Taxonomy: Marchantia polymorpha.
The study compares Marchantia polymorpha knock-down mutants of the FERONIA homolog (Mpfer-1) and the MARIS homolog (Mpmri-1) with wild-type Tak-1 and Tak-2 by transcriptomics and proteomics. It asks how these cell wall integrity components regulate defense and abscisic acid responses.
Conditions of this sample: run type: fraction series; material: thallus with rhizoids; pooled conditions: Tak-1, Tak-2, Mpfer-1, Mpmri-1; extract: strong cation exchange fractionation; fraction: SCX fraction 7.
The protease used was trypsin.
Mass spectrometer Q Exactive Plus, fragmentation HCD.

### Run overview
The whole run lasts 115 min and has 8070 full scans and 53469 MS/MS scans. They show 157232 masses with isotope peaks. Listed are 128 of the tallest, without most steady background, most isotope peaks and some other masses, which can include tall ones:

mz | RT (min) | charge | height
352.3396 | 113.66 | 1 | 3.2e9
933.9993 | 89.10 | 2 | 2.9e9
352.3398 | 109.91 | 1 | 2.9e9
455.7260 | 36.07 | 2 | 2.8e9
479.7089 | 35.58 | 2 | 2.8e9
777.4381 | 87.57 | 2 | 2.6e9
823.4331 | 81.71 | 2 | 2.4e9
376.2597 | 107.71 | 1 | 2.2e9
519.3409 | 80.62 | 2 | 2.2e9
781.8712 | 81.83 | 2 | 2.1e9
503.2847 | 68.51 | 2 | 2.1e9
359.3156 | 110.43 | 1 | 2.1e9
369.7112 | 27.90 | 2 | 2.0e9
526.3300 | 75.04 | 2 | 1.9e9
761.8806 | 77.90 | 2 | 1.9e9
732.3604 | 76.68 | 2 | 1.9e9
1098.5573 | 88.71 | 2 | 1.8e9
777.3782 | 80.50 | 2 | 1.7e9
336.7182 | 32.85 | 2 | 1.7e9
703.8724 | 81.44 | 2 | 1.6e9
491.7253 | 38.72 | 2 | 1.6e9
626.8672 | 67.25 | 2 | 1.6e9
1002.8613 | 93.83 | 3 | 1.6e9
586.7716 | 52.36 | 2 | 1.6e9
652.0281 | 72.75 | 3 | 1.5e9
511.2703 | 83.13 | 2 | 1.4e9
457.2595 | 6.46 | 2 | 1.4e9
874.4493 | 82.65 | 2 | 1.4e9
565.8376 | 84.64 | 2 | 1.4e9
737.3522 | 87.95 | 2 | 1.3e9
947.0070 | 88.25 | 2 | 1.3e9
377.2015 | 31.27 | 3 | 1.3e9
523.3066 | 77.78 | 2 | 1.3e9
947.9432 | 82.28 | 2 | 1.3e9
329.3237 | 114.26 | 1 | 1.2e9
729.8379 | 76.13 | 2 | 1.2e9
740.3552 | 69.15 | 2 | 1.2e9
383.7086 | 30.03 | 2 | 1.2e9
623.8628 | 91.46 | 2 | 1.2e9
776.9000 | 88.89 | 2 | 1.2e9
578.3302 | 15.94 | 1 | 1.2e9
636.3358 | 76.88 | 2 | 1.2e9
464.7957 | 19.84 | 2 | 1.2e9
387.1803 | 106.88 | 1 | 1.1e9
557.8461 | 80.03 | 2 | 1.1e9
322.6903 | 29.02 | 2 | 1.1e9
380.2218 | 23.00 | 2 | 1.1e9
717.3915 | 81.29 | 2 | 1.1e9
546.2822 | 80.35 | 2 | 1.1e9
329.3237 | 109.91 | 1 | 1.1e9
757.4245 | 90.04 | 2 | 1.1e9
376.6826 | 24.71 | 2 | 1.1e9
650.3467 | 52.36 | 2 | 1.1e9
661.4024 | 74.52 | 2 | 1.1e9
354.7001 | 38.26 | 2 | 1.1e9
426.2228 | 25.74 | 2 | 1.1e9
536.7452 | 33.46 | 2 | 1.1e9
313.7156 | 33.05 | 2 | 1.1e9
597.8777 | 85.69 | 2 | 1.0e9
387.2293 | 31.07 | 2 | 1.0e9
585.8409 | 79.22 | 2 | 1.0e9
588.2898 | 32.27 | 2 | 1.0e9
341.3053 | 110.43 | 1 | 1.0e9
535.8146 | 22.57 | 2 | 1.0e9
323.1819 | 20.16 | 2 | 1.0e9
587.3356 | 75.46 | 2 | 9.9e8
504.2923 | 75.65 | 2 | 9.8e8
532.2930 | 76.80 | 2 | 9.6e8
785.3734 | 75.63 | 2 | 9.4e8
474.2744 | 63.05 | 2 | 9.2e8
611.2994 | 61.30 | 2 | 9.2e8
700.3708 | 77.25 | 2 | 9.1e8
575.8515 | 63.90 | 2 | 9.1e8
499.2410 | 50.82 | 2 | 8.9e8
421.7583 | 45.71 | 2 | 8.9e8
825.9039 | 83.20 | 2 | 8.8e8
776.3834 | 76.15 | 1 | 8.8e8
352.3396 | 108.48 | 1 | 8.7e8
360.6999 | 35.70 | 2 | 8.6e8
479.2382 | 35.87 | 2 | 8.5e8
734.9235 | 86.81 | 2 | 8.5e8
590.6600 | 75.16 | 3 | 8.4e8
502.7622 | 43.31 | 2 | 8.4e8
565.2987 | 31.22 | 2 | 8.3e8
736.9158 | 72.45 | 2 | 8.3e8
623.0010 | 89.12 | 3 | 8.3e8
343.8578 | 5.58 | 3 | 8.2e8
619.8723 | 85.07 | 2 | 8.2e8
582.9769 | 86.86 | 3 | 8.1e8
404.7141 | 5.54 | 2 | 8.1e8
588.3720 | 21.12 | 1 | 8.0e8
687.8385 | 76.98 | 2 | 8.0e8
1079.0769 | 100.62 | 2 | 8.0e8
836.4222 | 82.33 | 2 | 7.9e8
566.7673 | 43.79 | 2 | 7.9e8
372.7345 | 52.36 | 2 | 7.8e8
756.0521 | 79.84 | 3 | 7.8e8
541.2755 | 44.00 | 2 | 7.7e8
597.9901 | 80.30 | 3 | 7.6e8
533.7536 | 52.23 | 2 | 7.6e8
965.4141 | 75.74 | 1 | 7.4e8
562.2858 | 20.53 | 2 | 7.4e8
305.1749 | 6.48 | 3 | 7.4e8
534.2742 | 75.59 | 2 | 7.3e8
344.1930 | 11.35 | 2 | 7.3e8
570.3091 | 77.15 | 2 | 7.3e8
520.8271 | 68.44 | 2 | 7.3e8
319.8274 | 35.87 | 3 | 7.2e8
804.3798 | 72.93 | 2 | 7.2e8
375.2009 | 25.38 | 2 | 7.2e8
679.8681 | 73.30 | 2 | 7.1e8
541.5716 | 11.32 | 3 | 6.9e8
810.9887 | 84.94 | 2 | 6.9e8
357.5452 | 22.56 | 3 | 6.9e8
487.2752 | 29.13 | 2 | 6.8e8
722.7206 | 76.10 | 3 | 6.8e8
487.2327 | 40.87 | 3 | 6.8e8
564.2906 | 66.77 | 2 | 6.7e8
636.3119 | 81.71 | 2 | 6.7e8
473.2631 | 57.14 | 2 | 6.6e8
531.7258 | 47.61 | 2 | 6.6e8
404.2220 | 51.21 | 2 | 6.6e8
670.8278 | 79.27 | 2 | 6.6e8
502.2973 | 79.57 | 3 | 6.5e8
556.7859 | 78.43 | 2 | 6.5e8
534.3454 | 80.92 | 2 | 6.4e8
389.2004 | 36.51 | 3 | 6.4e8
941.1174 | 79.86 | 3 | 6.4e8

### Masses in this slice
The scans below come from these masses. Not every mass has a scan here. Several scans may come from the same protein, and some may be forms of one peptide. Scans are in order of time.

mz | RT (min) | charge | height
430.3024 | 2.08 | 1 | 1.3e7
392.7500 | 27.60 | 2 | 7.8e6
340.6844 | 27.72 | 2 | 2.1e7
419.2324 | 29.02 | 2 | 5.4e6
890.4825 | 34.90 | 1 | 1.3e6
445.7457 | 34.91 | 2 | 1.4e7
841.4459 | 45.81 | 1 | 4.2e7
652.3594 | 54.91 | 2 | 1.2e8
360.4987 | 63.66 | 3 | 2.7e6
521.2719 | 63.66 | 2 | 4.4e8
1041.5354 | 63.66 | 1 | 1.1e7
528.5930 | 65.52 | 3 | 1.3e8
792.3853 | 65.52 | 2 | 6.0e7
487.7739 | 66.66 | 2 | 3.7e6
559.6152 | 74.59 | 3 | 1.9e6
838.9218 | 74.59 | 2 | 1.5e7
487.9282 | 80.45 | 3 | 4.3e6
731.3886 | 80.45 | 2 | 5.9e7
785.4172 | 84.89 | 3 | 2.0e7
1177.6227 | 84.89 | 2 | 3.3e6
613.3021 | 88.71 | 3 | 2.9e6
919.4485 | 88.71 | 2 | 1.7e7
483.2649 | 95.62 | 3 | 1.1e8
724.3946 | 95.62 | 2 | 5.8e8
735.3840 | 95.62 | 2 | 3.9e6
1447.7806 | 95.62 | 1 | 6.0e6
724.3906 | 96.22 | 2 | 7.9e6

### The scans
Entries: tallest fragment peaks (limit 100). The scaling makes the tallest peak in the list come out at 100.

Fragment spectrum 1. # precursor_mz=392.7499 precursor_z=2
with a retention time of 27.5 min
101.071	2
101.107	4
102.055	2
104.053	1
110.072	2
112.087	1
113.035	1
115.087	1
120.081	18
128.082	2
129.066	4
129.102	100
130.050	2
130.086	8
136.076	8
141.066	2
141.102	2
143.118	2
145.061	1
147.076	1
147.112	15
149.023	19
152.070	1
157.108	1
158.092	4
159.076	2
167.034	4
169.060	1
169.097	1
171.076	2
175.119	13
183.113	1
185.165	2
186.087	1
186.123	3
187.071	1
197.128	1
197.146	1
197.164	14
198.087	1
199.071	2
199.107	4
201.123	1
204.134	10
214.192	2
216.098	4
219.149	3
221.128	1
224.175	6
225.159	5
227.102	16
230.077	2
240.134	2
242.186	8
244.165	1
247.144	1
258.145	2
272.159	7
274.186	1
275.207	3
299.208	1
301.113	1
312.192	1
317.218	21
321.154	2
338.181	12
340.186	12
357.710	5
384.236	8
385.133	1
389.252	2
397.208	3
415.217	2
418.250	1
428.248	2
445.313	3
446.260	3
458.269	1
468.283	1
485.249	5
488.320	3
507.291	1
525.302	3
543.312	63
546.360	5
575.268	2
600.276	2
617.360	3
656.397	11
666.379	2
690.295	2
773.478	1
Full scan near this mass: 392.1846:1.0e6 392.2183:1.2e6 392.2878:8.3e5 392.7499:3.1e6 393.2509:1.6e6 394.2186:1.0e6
Annotation:
147.112,y1 +K
204.134,y2 +G
317.218,y3 +I
446.260,y4 +E
543.312,y5 +P
272.159,y5++
656.397,y6 +L
242.186,b2 +KL
468.283,b4 +PE
129.102,y1-H2O
130.086,y1-NH3
186.123,y2-H2O
299.208,y3-H2O
428.248,y4-H2O
525.302,y5-H2O
224.175,b2-H2O
225.159,b2-NH3
101.107,a1
214.192,a2
384.236,parent-NH3++
340.186,LPE internal
397.208,PEIG internal
102.055,imm. E
Assignment: KLPEIGK
Match probability: 90%
Other candidates: KLPELGK [5%]
Leucine and isoleucine cannot be told apart here.
Source protein: Sec-independent protein translocase protein TatA (AXG93_773s1590, A0A176WA60)

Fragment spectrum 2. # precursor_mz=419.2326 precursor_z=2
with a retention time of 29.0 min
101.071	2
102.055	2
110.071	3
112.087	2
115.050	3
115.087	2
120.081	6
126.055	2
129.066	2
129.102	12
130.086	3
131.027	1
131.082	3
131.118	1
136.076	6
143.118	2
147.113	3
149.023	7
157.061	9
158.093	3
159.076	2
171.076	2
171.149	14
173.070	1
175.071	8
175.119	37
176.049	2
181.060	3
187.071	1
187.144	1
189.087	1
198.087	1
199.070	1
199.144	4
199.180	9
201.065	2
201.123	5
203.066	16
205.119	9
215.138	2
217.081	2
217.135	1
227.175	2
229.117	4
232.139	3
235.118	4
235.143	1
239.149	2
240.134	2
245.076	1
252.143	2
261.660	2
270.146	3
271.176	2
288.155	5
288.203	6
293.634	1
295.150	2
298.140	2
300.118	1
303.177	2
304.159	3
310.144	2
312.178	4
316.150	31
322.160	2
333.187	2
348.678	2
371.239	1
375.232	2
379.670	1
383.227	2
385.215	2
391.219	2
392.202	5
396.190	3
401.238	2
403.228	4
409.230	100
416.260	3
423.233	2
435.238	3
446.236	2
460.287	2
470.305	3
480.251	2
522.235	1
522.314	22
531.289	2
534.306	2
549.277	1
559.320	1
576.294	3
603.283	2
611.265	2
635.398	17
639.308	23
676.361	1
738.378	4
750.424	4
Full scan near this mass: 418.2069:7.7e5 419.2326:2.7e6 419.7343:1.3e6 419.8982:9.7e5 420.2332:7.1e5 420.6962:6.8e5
Annotation:
175.119,y1 +R
312.178,y2 +H
409.230,y3 +P
522.314,y4 +L
261.660,y4++
635.398,y5 +L
750.424,y6 +D
203.066,b2 +SD
316.150,b3 +L
158.093,y1-NH3
295.150,y2-NH3
391.219,y3-H2O
392.202,y3-NH3
298.140,b3-H2O
175.071,a2
288.155,a3
199.180,LL-CO internal
201.123,DL-CO internal
227.175,LL internal
229.117,DL internal
235.118,PH internal
110.071,imm. H
112.087,imm. R-NH3
Assignment: SDLLPHR
Match probability: 99%
Other candidates: nothing close
Source protein: NAD-dependent epimerase/dehydratase domain-containing protein (AXG93_3822s1230, A0A176WJZ0)

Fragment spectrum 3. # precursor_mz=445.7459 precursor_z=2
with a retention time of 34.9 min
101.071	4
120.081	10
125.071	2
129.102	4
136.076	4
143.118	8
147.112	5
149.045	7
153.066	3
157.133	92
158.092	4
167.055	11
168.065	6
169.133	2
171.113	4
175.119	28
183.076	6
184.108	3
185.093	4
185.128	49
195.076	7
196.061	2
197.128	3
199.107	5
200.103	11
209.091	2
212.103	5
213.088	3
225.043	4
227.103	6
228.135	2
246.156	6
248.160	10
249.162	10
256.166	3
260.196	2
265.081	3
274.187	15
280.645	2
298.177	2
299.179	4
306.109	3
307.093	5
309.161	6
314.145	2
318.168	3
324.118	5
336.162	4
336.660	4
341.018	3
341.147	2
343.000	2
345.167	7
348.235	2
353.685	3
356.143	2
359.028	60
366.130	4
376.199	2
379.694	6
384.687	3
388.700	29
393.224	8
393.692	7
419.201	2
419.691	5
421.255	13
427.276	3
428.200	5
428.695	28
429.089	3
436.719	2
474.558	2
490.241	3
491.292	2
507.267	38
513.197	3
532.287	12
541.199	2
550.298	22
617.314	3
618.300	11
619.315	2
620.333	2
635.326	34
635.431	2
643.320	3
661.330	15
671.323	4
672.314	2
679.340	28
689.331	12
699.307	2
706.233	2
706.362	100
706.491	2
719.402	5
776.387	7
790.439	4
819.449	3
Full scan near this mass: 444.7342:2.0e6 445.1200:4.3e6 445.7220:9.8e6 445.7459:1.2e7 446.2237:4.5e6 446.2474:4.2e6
Annotation:
175.119,y1 +R
246.156,y2 +A
393.224,y3 +F
507.267,y4 +N
635.326,y5 +Q
318.168,y5++
706.362,y6 +A
353.685,y6++
819.449,y7 +L
185.128,b2 +AL
256.166,b3 +A
158.092,y1-NH3
376.199,y3-NH3
490.241,y4-NH3
618.300,y5-NH3
689.331,y6-NH3
157.133,a2
200.103,AQ internal
314.145,AQN internal
101.071,imm. Q
120.081,imm. F
Assignment: ALAQNFAR
Match probability: 99%
Other candidates: nothing close
Source protein: Peroxidase (AXG93_1054s1620, A0A176WPC6)
Looks chimeric with: NPEEFVR/2 at m/z 445.72, with b2 212.103, y2 274.187, b3 341.147, y3 421.255, y4 550.298, y5 679.340

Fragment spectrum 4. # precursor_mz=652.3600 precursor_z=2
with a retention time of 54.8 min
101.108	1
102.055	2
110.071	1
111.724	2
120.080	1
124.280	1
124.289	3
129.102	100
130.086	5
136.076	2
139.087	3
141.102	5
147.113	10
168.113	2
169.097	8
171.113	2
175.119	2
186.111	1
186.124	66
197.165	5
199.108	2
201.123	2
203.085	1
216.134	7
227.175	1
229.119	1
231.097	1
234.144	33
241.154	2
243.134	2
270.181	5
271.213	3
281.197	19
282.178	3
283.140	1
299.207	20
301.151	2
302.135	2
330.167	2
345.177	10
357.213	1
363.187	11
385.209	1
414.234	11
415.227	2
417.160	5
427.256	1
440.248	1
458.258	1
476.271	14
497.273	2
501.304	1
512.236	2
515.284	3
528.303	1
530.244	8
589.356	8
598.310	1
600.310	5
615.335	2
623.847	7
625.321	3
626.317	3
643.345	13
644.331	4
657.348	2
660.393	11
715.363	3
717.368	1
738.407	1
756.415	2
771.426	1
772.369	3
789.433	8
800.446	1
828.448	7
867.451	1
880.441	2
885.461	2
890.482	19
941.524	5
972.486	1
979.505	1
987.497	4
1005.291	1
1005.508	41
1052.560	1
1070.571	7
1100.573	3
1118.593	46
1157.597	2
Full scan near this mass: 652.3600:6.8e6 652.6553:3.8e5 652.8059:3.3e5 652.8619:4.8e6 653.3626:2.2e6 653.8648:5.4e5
Annotation:
147.113,y1 +K
234.144,y2 +S
363.187,y3 +E
476.271,y4 +L
589.356,y5 +L
660.393,y6 +A
789.433,y7 +E
890.482,y8 +T
1005.508,y9 +D
1118.593,y10 +L
623.847,y11++ +K
186.124,b2 +GK
299.207,b3 +L
414.234,b4 +D
515.284,b5 +T
715.363,b7 +EA
828.448,b8 +L
941.524,b9 +L
1070.571,b10 +E
1157.597,b11 +S
129.102,y1-H2O
130.086,y1-NH3
216.134,y2-H2O
345.177,y3-H2O
458.258,y4-H2O
771.426,y7-H2O
987.497,y9-H2O
1100.573,y10-H2O
615.335,y11-NH3++
168.113,b2-H2O
169.097,b2-NH3
281.197,b3-H2O
282.178,b3-NH3
497.273,b5-H2O
626.317,b6-H2O
1052.560,b10-H2O
271.213,a3
800.446,a8
201.123,LD-CO internal
227.175,LL internal
229.119,LD internal
231.097,TE internal
243.134,LE internal
302.135,TEA internal
330.167,LDT internal
357.213,KLD internal
417.160,DTEA internal
427.256,EALL internal
101.108,imm. K
102.055,imm. E
Assignment: GKLDTEALLESK
Match probability: 99%
Other candidates: nothing close
Source protein: NAD-dependent epimerase/dehydratase domain-containing protein (AXG93_3822s1230, A0A176WJZ0)

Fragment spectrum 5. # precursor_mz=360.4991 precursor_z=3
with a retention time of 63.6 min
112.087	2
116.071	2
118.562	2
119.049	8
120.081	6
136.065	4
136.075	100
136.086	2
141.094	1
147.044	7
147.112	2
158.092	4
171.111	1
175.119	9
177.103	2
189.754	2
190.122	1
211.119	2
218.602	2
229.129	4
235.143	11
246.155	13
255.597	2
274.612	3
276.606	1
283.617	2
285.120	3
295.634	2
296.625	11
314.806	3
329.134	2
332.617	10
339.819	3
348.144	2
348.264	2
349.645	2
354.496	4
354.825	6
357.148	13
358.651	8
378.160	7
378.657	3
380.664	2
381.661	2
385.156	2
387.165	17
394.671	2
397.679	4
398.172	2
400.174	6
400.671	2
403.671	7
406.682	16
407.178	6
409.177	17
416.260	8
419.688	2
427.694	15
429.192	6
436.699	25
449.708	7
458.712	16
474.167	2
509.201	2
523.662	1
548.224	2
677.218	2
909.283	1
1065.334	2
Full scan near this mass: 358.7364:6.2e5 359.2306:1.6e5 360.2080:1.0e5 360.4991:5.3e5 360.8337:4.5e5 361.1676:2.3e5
Annotation:
175.119,y1 +R
246.155,y2 +A
416.260,y4 +GI
285.120,y5++ +D[+37.9469]
358.651,y6++ +F
409.177,y7++ +T
458.712,y8++ +V
158.092,y1-NH3
229.129,y2-NH3
276.606,y5-NH3++
349.645,y6-H2O++
400.174,y7-H2O++
449.708,y8-H2O++
235.143,a2
354.496,parent-H2O+++
354.825,parent-NH3+++
171.111,GI internal
112.087,imm. R-NH3
120.081,imm. F
136.075,imm. Y
Assignment: YVTFDGIAR and a calcium ion in place of two protons (+37.947 Da), position not fixed by the fragments
Match probability: 90%
Other candidates: nothing close
Source protein: NAD-dependent epimerase/dehydratase domain-containing protein (AXG93_3822s1230, A0A176WJZ0)

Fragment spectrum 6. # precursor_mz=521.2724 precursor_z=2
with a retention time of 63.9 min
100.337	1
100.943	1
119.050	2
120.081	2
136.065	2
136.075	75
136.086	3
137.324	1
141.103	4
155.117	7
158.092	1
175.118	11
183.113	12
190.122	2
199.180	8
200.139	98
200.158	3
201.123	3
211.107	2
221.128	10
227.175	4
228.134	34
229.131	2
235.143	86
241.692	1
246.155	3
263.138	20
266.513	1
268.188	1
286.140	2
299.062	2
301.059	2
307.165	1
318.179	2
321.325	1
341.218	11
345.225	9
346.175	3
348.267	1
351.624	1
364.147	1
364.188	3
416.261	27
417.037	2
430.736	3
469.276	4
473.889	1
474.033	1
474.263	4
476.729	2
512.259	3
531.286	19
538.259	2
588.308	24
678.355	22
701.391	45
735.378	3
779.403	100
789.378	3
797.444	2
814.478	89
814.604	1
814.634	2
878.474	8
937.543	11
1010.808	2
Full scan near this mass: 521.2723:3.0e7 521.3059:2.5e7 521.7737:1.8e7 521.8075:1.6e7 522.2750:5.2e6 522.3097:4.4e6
Relative to scan 5, the neutral mass is about 37.95 Da lighter. Shared peaks include that scan's y1, y2 and y4.
Annotation:
175.118,y1 +R
246.155,y2 +A
416.261,y4 +GI
531.286,y5 +D
678.355,y6 +F
779.403,y7 +T
878.474,y8 +V
263.138,b2 +YV
364.188,b3 +T
158.092,y1-NH3
229.131,y2-NH3
430.736,y8-H2O++
346.175,b3-H2O
235.143,a2
183.113,VT-H2O internal
201.123,VT internal
286.140,DGI internal
364.147,TFD internal
120.081,imm. F
136.075,imm. Y
Assignment: YVTFDGIAR
Match probability: 99%
Other candidates: nothing close
Source protein: NAD-dependent epimerase/dehydratase domain-containing protein (AXG93_3822s1230, A0A176WJZ0)
Looks chimeric with: NILLNEGIR/2 at m/z 521.31, with b2 228.134, b3 341.218, y3 345.225, y4 474.263, y5 588.308, y6 701.391, y7 814.478

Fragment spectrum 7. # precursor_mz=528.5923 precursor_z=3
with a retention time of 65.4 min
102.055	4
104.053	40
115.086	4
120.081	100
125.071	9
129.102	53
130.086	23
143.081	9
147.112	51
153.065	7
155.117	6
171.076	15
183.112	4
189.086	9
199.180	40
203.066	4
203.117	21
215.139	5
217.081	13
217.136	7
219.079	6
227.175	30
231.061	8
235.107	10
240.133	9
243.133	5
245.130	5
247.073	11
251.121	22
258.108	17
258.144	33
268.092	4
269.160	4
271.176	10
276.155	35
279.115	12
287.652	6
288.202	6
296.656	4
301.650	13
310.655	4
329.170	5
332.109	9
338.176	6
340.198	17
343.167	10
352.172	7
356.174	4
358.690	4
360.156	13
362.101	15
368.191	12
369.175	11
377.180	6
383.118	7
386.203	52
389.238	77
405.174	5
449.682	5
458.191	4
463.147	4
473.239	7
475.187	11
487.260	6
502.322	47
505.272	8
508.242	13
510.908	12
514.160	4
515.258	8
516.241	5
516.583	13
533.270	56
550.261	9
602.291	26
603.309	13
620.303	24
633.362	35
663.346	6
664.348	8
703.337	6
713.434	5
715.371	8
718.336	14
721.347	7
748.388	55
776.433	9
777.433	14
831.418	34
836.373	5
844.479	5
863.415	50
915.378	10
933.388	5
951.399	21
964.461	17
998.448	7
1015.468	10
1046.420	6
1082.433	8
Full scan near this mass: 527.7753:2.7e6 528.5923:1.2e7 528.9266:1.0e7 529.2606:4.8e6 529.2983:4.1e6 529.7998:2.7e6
Annotation:
147.112,y1 +K
276.155,y2 +E
389.238,y3 +L
502.322,y4 +I
633.362,y5 +M
748.388,y6 +D
863.415,y7 +D
964.461,y8 +T
271.176,b3 +KAA
386.203,b4 +D
533.270,b5 +F
620.303,b6 +S
310.655,b6++
721.347,b7 +T
836.373,b8 +D
951.399,b9 +D
1082.433,b10 +M
129.102,y1-H2O
130.086,y1-NH3
258.144,y2-H2O
183.112,b2-NH3
368.191,b4-H2O
369.175,b4-NH3
515.258,b5-H2O
516.241,b5-NH3
602.291,b6-H2O
301.650,b6-H2O++
703.337,b7-H2O
352.172,b7-H2O++
933.388,b9-H2O
505.272,a5
115.086,AA-CO internal
143.081,AA internal
171.076,ST-H2O internal
189.086,ST internal
199.180,IL-CO internal
203.066,DD-CO internal
215.139,LE-CO internal
217.081,TD internal
217.136,MI-CO internal
219.079,DM-CO internal
227.175,IL internal
231.061,DD internal
235.107,FS internal
243.133,LE internal
245.130,MI internal
247.073,DM internal
258.108,AAD internal
332.109,TDD internal
360.156,DMI internal
362.101,DDM internal
405.174,AADF internal
463.147,TDDM internal
473.239,DMIL internal
475.187,DDMI internal
487.260,MILE internal
102.055,imm. E
104.053,imm. M
120.081,imm. F
Assignment: KAADFSTDDMILEK
Match probability: 99%
Other candidates: nothing close
Source protein: NAD-dependent epimerase/dehydratase domain-containing protein (AXG93_3822s1230, A0A176WJZ0)

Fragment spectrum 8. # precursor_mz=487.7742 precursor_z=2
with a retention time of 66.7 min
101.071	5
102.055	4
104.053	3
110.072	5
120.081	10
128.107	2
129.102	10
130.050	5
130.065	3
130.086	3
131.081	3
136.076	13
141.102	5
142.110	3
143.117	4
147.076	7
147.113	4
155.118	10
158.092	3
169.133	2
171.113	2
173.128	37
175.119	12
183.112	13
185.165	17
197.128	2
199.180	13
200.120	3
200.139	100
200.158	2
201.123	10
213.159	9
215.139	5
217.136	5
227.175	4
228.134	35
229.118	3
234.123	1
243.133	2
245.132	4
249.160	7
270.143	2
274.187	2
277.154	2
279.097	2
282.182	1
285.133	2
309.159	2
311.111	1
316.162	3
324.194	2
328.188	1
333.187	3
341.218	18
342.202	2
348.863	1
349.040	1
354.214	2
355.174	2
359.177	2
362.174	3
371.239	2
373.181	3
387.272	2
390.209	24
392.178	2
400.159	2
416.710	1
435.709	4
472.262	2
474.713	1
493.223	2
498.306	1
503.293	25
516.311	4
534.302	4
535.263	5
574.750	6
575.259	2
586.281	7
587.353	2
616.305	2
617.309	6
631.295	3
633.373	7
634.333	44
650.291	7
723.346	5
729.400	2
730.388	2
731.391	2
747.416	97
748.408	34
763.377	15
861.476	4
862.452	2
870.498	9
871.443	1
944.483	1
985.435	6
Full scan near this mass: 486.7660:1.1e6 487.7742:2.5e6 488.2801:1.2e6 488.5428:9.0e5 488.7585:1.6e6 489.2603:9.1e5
Annotation:
175.119,y1 +R
333.187,y3 +GT
390.209,y4 +G
503.293,y5 +L
634.333,y6 +M
747.416,y7 +L
228.134,b2 +NI
341.218,b3 +L
472.262,b4 +M
158.092,y1-NH3
316.162,y3-NH3
373.181,y4-NH3
617.309,y6-NH3
309.159,y6-NH3++
729.400,y7-H2O
730.388,y7-NH3
324.194,b3-NH3
200.139,a2
143.117,LG-CO internal
171.113,LG internal
217.136,LM-CO internal
245.132,LM internal
359.177,MLGG internal
104.053,imm. M
Assignment: NILMLGGTR
Match probability: 99%
Other candidates: nothing close
Source protein: NAD-dependent epimerase/dehydratase domain-containing protein (AXG93_3822s1230, A0A176WJZ0)
Looks chimeric with: ILDVYPVR/2 at m/z 487.79, with b2 227.175, y2 274.187, b3 342.202, y3 371.239, y4 534.302, y5 633.373, y7 861.476

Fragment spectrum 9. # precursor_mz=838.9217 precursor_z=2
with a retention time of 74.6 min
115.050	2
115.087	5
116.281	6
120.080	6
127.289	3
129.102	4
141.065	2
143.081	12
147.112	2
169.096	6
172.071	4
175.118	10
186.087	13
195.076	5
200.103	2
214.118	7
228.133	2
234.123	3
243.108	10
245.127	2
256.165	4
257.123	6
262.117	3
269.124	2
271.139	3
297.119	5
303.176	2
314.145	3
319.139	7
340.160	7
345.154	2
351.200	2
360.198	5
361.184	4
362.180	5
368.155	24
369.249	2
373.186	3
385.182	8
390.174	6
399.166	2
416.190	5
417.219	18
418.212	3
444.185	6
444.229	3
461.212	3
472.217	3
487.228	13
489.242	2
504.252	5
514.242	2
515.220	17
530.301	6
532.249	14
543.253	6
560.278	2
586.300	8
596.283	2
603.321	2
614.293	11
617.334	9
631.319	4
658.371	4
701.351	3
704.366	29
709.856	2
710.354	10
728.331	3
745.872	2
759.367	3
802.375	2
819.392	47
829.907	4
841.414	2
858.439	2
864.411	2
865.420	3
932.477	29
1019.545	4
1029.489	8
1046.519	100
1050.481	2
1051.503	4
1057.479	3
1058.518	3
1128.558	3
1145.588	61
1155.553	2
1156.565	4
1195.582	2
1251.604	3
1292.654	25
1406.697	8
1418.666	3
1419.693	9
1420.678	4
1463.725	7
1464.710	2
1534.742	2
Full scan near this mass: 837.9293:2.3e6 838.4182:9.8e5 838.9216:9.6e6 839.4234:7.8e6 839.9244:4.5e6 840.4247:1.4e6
Annotation:
175.118,y1 +R
303.176,y2 +Q
360.198,y3 +G
417.219,y4 +G
530.301,y5 +L
617.334,y6 +S
704.366,y7 +S
819.392,y8 +D
932.477,y9 +L
1046.519,y10 +N
1145.588,y11 +V
1292.654,y12 +F
1406.697,y13 +N
1463.725,y14 +G
1534.742,y15 +A
143.081,b2 +AA
214.118,b3 +A
271.139,b4 +G
385.182,b5 +N
532.249,b6 +F
631.319,b7 +V
858.439,b9 +NL
1029.489,y10-NH3
1128.558,y11-NH3
759.367,y15-NH3++
368.155,b5-NH3
514.242,b6-H2O
515.220,b6-NH3
614.293,b7-NH3
728.331,b8-NH3
841.414,b9-NH3
115.087,a2
504.252,a6
603.321,a7
829.907,parent-H2O++
115.050,GG internal
172.071,GN internal
186.087,GQ internal
200.103,AAG internal
228.133,NL internal
234.123,NF-CO internal
243.108,AGN internal
262.117,NF internal
314.145,AAGN internal
319.139,GNF internal
361.184,NFV internal
390.174,AGNF internal
120.080,imm. F
Assignment: AAAGNFVNLDSSLGGQR
Match probability: 99%
Other candidates: nothing close
Source protein: Peroxidase (AXG93_1054s1620, A0A176WPC6)

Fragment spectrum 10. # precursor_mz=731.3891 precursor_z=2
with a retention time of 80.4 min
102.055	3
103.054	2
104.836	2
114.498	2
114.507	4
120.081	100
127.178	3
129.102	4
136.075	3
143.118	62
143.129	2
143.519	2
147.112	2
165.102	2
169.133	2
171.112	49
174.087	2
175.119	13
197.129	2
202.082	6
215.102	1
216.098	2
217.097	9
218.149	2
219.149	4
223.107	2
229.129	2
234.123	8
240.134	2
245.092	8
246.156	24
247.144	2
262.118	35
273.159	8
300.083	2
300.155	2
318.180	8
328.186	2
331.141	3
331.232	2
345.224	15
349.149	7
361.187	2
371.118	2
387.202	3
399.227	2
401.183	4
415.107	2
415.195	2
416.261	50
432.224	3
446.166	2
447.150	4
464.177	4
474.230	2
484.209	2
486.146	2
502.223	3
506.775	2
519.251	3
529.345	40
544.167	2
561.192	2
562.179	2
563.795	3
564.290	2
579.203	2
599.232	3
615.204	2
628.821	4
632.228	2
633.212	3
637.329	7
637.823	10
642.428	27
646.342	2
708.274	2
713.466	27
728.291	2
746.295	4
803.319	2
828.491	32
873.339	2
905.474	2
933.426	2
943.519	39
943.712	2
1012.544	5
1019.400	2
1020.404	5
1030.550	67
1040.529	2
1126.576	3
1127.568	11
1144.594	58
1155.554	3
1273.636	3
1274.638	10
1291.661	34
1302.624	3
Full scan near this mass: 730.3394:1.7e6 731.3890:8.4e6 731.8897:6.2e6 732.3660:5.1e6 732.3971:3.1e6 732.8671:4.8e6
Annotation:
175.119,y1 +R
246.156,y2 +A
345.224,y3 +V
416.261,y4 +A
529.345,y5 +I
642.428,y6 +L
713.466,y7 +A
828.491,y8 +D
943.519,y9 +D
1030.550,y10 +S
1144.594,y11 +N
1291.661,y12 +F
171.112,b2 +AV
318.180,b3 +F
432.224,b4 +N
519.251,b5 +S
933.426,b9
229.129,y2-NH3
1012.544,y10-H2O
506.775,y10-H2O++
1126.576,y11-H2O
1127.568,y11-NH3
563.795,y11-H2O++
564.290,y11-NH3++
1274.638,y12-NH3
637.329,y12-H2O++
637.823,y12-NH3++
415.195,b4-NH3
502.223,b5-NH3
803.319,b8-NH3
143.118,a2
174.087,NS-CO internal
202.082,NS internal
219.149,VF-CO internal
234.123,FN-CO internal
247.144,VF internal
262.118,FN internal
300.155,DAL internal
331.141,FNS-H2O internal
349.149,FNS internal
361.187,VFN internal
464.177,FNSD internal
120.081,imm. F
Assignment: AVFNSDDALIAVAR
Match probability: 99%
Other candidates: nothing close
Source protein: Peroxidase (AXG93_1054s1620, A0A176WPC6)

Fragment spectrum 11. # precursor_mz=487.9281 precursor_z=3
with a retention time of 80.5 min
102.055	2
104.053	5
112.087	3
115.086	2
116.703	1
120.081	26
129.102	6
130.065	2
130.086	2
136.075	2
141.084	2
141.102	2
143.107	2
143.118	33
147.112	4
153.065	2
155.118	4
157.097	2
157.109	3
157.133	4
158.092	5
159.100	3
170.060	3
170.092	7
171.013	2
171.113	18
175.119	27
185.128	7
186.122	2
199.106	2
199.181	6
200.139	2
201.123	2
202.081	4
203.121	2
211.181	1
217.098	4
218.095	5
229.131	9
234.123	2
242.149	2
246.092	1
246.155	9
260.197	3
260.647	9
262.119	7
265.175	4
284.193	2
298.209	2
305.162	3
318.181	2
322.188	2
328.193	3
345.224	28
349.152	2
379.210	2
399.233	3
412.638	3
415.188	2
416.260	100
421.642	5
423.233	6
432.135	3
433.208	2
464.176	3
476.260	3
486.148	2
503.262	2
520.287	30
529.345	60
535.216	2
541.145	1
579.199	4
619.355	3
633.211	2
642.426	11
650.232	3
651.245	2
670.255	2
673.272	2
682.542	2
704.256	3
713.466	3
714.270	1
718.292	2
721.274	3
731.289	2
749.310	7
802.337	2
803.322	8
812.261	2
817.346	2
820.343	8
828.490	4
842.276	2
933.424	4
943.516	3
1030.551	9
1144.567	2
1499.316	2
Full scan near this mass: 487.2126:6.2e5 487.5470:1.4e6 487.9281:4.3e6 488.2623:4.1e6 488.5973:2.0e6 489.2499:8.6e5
The same neutral mass as scan 10, at another charge and at about the same time. Shared peaks include scan 10's y3, y4, y5, y6, y7, y8, y9 and y10.
Annotation:
175.119,y1 +R
246.155,y2 +A
345.224,y3 +V
416.260,y4 +A
529.345,y5 +I
265.175,y5++
642.426,y6 +L
713.466,y7 +A
828.490,y8 +D
943.516,y9 +D
1030.551,y10 +S
171.113,b2 +AV
318.181,b3 +F
749.310,b7
820.343,b8 +A
933.424,b9 +L
157.109,y1-H2O
158.092,y1-NH3
229.131,y2-NH3
328.193,y3-NH3
399.233,y4-NH3
802.337,b8-H2O
803.322,b8-NH3
143.118,a2
157.133,AL-CO internal
185.128,AL internal
202.081,NS internal
234.123,FN-CO internal
242.149,AVA internal
262.119,FN internal
349.152,FNS internal
432.135,NSDD internal
464.176,FNSD internal
112.087,imm. R-NH3
120.081,imm. F
Assignment: AVFNSDDALIAVAR
Match probability: 99%
Other candidates: nothing close
Source protein: Peroxidase (AXG93_1054s1620, A0A176WPC6)

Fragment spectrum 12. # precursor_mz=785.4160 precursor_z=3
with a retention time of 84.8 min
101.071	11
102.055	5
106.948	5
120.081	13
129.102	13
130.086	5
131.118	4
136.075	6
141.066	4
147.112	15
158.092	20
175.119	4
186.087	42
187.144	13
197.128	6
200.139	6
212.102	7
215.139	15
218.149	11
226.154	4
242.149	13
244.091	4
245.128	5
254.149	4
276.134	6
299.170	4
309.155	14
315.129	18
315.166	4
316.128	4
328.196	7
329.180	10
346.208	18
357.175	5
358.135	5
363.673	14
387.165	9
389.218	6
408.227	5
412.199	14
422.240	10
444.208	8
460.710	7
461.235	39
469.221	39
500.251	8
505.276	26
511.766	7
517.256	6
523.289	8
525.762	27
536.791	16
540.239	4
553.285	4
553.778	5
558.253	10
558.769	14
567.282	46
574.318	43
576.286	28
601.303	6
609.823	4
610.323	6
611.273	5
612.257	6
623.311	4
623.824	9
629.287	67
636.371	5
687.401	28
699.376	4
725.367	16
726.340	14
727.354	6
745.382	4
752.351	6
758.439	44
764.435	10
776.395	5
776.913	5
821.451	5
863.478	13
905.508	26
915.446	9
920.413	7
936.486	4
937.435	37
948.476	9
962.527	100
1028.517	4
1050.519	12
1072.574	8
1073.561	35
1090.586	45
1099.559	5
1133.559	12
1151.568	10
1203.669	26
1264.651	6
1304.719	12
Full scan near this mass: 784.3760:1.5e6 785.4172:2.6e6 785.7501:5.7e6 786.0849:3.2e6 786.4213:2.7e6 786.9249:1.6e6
Annotation:
147.112,y1 +K
218.149,y2 +A
346.208,y3 +Q
461.235,y4 +D
574.318,y5 +I
687.401,y6 +I
758.439,y7 +A
905.508,y8 +F
962.527,y9 +G
1090.586,y10 +Q
1203.669,y11 +L
1304.719,y12 +T
863.478,y16++
186.087,b2 +NA
315.129,b3 +E
558.253,b5 +KD
629.287,b6 +A
726.340,b7 +P
363.673,b7++
412.199,b8++ +P
937.435,b9 +N
469.221,b9++
1050.519,b10 +L
525.762,b10++
1151.568,b11 +T
576.286,b11++
1264.651,b12 +L
725.367,b14++ +QG
129.102,y1-H2O
130.086,y1-NH3
200.139,y2-H2O
328.196,y3-H2O
329.180,y3-NH3
444.208,y4-NH3
1072.574,y10-H2O
1073.561,y10-NH3
536.791,y10-H2O++
540.239,b5-H2O
611.273,b6-H2O
612.257,b6-NH3
920.413,b9-NH3
460.710,b9-NH3++
1133.559,b11-H2O
567.282,b11-H2O++
623.824,b12-H2O++
158.092,a2
187.144,LT-CO internal
197.128,LT-H2O internal
212.102,PN internal
215.139,LT internal
242.149,LQ internal
244.091,DQ internal
276.134,GFA internal
299.170,LQG internal
309.155,PPN internal
315.166,KDA internal
357.175,IDQ internal
389.218,GFAI internal
422.240,PPNL internal
523.289,PPNLT internal
636.371,PPNLTL internal
101.071,imm. Q
102.055,imm. E
120.081,imm. F
Assignment: NAEKDAPPNLTLQGFAIIDQAK
Match probability: 99%
Other candidates: nothing close
Source protein: Peroxidase (AXG93_1054s1620, A0A176WPC6)

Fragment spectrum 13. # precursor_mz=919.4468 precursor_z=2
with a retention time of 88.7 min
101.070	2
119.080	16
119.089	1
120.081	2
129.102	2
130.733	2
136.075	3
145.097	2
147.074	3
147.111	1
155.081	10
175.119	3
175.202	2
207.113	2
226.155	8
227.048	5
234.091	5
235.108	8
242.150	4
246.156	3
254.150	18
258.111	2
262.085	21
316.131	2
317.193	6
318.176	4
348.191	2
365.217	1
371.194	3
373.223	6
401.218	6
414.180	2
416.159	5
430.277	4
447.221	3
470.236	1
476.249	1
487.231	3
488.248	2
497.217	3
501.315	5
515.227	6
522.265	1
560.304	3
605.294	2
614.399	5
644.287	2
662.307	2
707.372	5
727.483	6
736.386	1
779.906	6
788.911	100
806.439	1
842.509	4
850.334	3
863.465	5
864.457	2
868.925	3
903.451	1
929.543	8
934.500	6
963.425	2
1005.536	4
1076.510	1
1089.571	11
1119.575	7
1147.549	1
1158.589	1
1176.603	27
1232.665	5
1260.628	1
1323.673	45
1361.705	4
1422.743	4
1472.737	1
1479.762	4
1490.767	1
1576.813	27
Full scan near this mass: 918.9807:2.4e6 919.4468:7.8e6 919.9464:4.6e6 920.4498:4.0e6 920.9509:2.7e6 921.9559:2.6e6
Annotation:
175.119,y1 +R
246.156,y2 +A
317.193,y3 +A
430.277,y4 +L
501.315,y5 +A
614.399,y6 +L
727.483,y7 +I
842.509,y8 +D
929.543,y9 +S
1089.571,y10 +C[+57.0215]
1176.603,y11 +S
1323.673,y12 +F
1422.743,y13 +V
1479.762,y14 +G
1576.813,y15 +P
788.911,y15++
868.925,y16++ +C[+57.0215]
262.085,b2 +TC[+57.0215]
416.159,b4 +PG
515.227,b5 +V
1158.589,y11-H2O
779.906,y15-H2O++
497.217,b5-H2O
644.287,b6-H2O
234.091,a2
487.231,a5
155.081,PG internal
207.113,FS-CO internal
235.108,FS internal
254.150,PGV internal
401.218,PGVF internal
414.180,C[+57.0215]PGV internal
488.248,PGVFS internal
120.081,imm. F
Assignment: TC[+57.0215]PGVFSC[+57.0215]SDILALAAR
Match probability: 99%
Other candidates: nothing close
Source protein: Peroxidase (AXG93_1054s1620, A0A176WPC6)

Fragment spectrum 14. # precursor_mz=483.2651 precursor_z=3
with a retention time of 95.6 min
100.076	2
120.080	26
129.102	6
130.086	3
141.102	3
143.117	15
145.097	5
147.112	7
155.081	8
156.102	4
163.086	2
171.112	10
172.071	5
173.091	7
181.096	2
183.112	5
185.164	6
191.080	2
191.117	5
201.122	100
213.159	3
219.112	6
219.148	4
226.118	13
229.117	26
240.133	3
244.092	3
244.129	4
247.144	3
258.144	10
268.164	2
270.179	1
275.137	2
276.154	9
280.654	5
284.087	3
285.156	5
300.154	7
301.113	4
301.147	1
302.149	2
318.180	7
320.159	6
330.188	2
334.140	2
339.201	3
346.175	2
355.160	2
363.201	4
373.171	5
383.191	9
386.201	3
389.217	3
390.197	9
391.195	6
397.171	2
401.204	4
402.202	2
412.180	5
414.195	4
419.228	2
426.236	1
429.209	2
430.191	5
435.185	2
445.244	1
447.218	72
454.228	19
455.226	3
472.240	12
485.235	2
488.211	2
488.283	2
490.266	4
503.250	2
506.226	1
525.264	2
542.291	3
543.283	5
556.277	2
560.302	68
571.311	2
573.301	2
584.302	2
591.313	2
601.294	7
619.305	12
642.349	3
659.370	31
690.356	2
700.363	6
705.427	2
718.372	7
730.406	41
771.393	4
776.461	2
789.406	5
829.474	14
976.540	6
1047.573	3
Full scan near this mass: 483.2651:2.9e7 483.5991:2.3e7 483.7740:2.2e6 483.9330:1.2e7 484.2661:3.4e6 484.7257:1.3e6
Annotation:
147.112,y1 +K
276.154,y2 +E
390.197,y3 +N
447.218,y4 +G
560.302,y5 +L
280.654,y5++
659.370,y6 +V
330.188,y6++
730.406,y7 +A
829.474,y8 +V
976.540,y9 +F
1047.573,y10 +A
229.117,b2 +DL
300.154,b3 +A
401.204,b4 +T
472.240,b5 +A
619.305,b6 +F
718.372,b7 +V
789.406,b8 +A
129.102,y1-H2O
130.086,y1-NH3
258.144,y2-H2O
373.171,y3-NH3
429.209,y4-H2O
430.191,y4-NH3
542.291,y5-H2O
642.349,y6-NH3
383.191,b4-H2O
454.228,b5-H2O
601.294,b6-H2O
700.363,b7-H2O
771.393,b8-H2O
201.122,a2
591.313,a6
143.117,VA-CO internal
145.097,AT-CO internal
155.081,AT-H2O internal
171.112,VA internal
172.071,GN internal
173.091,AT internal
185.164,VL-CO internal
191.117,AF-CO internal
213.159,VL internal
219.112,AF internal
219.148,FV-CO internal
226.118,ATA-H2O internal
244.092,NE internal
244.129,ATA internal
247.144,FV internal
270.179,VAV internal
285.156,LGN internal
301.113,GNE internal
302.149,TAF-H2O internal
318.180,AFV internal
320.159,TAF internal
389.217,AFVA internal
391.195,ATAF internal
414.195,LGNE internal
419.228,TAFV internal
120.080,imm. F
Assignment: DLATAFVAVLGNEK
Match probability: 99%
Other candidates: nothing close
Source protein: NAD-dependent epimerase/dehydratase domain-containing protein (AXG93_3822s1230, A0A176WJZ0)

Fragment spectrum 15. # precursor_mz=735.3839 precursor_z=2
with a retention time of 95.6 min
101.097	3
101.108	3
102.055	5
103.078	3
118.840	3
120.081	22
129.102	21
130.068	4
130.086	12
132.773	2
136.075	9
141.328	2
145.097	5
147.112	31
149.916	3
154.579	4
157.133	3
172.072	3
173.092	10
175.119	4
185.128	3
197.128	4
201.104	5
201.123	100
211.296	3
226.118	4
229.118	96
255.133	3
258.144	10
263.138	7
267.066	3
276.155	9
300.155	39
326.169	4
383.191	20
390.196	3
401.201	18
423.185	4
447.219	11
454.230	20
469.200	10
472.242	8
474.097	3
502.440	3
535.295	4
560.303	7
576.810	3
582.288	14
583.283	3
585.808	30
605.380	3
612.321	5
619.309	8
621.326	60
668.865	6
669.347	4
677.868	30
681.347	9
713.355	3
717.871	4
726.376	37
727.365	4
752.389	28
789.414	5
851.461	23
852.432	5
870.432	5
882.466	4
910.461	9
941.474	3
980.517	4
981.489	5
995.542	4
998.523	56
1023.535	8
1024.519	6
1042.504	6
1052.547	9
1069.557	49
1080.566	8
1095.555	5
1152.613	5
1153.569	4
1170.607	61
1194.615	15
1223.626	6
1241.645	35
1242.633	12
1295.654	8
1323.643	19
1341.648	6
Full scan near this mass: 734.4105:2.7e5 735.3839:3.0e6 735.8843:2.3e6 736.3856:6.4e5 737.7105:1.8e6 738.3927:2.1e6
Annotation: no assignments
Assignment: no confident match

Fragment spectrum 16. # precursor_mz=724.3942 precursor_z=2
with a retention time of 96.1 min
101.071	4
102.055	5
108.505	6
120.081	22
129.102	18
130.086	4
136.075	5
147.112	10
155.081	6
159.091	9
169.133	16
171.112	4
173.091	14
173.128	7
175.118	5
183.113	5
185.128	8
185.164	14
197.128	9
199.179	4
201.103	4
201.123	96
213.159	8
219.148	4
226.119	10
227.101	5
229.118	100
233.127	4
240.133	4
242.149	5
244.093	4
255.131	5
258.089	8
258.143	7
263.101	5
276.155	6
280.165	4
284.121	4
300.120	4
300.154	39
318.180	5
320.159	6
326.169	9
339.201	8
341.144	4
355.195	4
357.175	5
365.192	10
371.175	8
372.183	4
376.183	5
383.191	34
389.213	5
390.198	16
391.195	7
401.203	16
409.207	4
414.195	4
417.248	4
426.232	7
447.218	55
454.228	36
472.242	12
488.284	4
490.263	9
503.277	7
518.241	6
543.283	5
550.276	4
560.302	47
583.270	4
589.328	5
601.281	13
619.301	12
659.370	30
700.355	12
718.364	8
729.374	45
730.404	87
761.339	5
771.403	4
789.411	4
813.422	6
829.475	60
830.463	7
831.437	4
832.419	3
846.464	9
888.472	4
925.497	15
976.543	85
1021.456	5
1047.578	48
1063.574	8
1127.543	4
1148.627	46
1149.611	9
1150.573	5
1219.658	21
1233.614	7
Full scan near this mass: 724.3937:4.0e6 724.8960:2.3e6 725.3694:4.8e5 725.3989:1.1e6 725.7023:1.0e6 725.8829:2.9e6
Same neutral mass as scan 14, in a different charge state. The peaks in common include scan 14's y3, y4, y5, y6, y7, y8, y9 and y10.
Annotation:
147.112,y1 +K
276.155,y2 +E
390.198,y3 +N
447.218,y4 +G
560.302,y5 +L
659.370,y6 +V
730.404,y7 +A
829.475,y8 +V
976.543,y9 +F
1047.578,y10 +A
1148.627,y11 +T
1219.658,y12 +A
229.118,b2 +DL
300.154,b3 +A
401.203,b4 +T
472.242,b5 +A
619.301,b6 +F
789.411,b8 +VA
888.472,b9 +V
129.102,y1-H2O
130.086,y1-NH3
258.143,y2-H2O
372.183,y3-H2O
383.191,b4-H2O
454.228,b5-H2O
771.403,b8-H2O
201.123,a2
155.081,AT-H2O internal
171.112,VA internal
173.091,AT internal
185.128,LA internal
185.164,VL-CO internal
213.159,VL internal
244.093,NE internal
318.180,AFV internal
320.159,TAF internal
391.195,ATAF internal
414.195,LGNE internal
417.248,FVAV internal
102.055,imm. E
120.081,imm. F
Assignment: DLATAFVAVLGNEK
Match probability: 99%
Other candidates: nothing close
Source protein: NAD-dependent epimerase/dehydratase domain-containing protein (AXG93_3822s1230, A0A176WJZ0)

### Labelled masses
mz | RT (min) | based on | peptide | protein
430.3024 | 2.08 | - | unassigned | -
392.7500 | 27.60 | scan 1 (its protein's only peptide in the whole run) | KLPEIGK | Sec-independent protein translocase protein TatA (A0A176WA60) (rests on one peptide)
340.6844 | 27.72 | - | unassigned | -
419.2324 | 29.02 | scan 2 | SDLLPHR | NAD-dependent epimerase/dehydratase domain-containing protein (A0A176WJZ0)
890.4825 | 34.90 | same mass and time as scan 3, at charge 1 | ALAQNFAR | Peroxidase (A0A176WPC6)
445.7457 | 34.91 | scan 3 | ALAQNFAR | Peroxidase (A0A176WPC6)
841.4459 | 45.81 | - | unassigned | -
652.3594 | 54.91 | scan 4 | GKLDTEALLESK | NAD-dependent epimerase/dehydratase domain-containing protein (A0A176WJZ0)
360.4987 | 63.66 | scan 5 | YVTFDGIAR with a calcium ion in place of two protons (+37.947 Da); the site is not settled | NAD-dependent epimerase/dehydratase domain-containing protein (A0A176WJZ0)
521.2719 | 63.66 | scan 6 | YVTFDGIAR | NAD-dependent epimerase/dehydratase domain-containing protein (A0A176WJZ0)
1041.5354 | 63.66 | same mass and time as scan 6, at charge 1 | YVTFDGIAR | NAD-dependent epimerase/dehydratase domain-containing protein (A0A176WJZ0)
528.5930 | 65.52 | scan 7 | KAADFSTDDMILEK | NAD-dependent epimerase/dehydratase domain-containing protein (A0A176WJZ0)
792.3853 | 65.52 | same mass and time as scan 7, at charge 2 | KAADFSTDDMILEK | NAD-dependent epimerase/dehydratase domain-containing protein (A0A176WJZ0)
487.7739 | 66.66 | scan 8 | NILMLGGTR | NAD-dependent epimerase/dehydratase domain-containing protein (A0A176WJZ0)
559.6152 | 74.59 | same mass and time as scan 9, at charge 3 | AAAGNFVNLDSSLGGQR | Peroxidase (A0A176WPC6)
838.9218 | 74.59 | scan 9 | AAAGNFVNLDSSLGGQR | Peroxidase (A0A176WPC6)
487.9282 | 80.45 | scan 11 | AVFNSDDALIAVAR | Peroxidase (A0A176WPC6)
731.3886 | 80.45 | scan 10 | AVFNSDDALIAVAR | Peroxidase (A0A176WPC6)
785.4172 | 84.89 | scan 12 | NAEKDAPPNLTLQGFAIIDQAK | Peroxidase (A0A176WPC6)
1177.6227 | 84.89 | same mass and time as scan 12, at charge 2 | NAEKDAPPNLTLQGFAIIDQAK | Peroxidase (A0A176WPC6)
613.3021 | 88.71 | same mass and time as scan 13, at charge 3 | TC[+57.0215]PGVFSC[+57.0215]SDILALAAR | Peroxidase (A0A176WPC6)
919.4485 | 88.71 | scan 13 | TC[+57.0215]PGVFSC[+57.0215]SDILALAAR | Peroxidase (A0A176WPC6)
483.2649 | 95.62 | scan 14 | DLATAFVAVLGNEK | NAD-dependent epimerase/dehydratase domain-containing protein (A0A176WJZ0)
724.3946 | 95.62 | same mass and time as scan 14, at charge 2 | DLATAFVAVLGNEK | NAD-dependent epimerase/dehydratase domain-containing protein (A0A176WJZ0)
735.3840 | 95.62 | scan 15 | unassigned | -
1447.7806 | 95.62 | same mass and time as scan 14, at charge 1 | DLATAFVAVLGNEK | NAD-dependent epimerase/dehydratase domain-containing protein (A0A176WJZ0)
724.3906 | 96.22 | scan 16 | DLATAFVAVLGNEK | NAD-dependent epimerase/dehydratase domain-containing protein (A0A176WJZ0)

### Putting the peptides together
- Scans 2, 4, 5, 6, 7, 8, 14 and 16: 6 peptides of NAD-dependent epimerase/dehydratase domain-containing protein (AXG93_3822s1230, A0A176WJZ0). These scans cover residues 93-101, 208-214, 227-238, 290-303, 316-324 and 398-411 of its 420 residues.
- Scans 3, 9, 10, 11, 12 and 13: 5 peptides of Peroxidase (AXG93_1054s1620, A0A176WPC6). These scans cover residues 86-107, 113-129, 170-177, 237-253 and 267-280 of its 328 residues.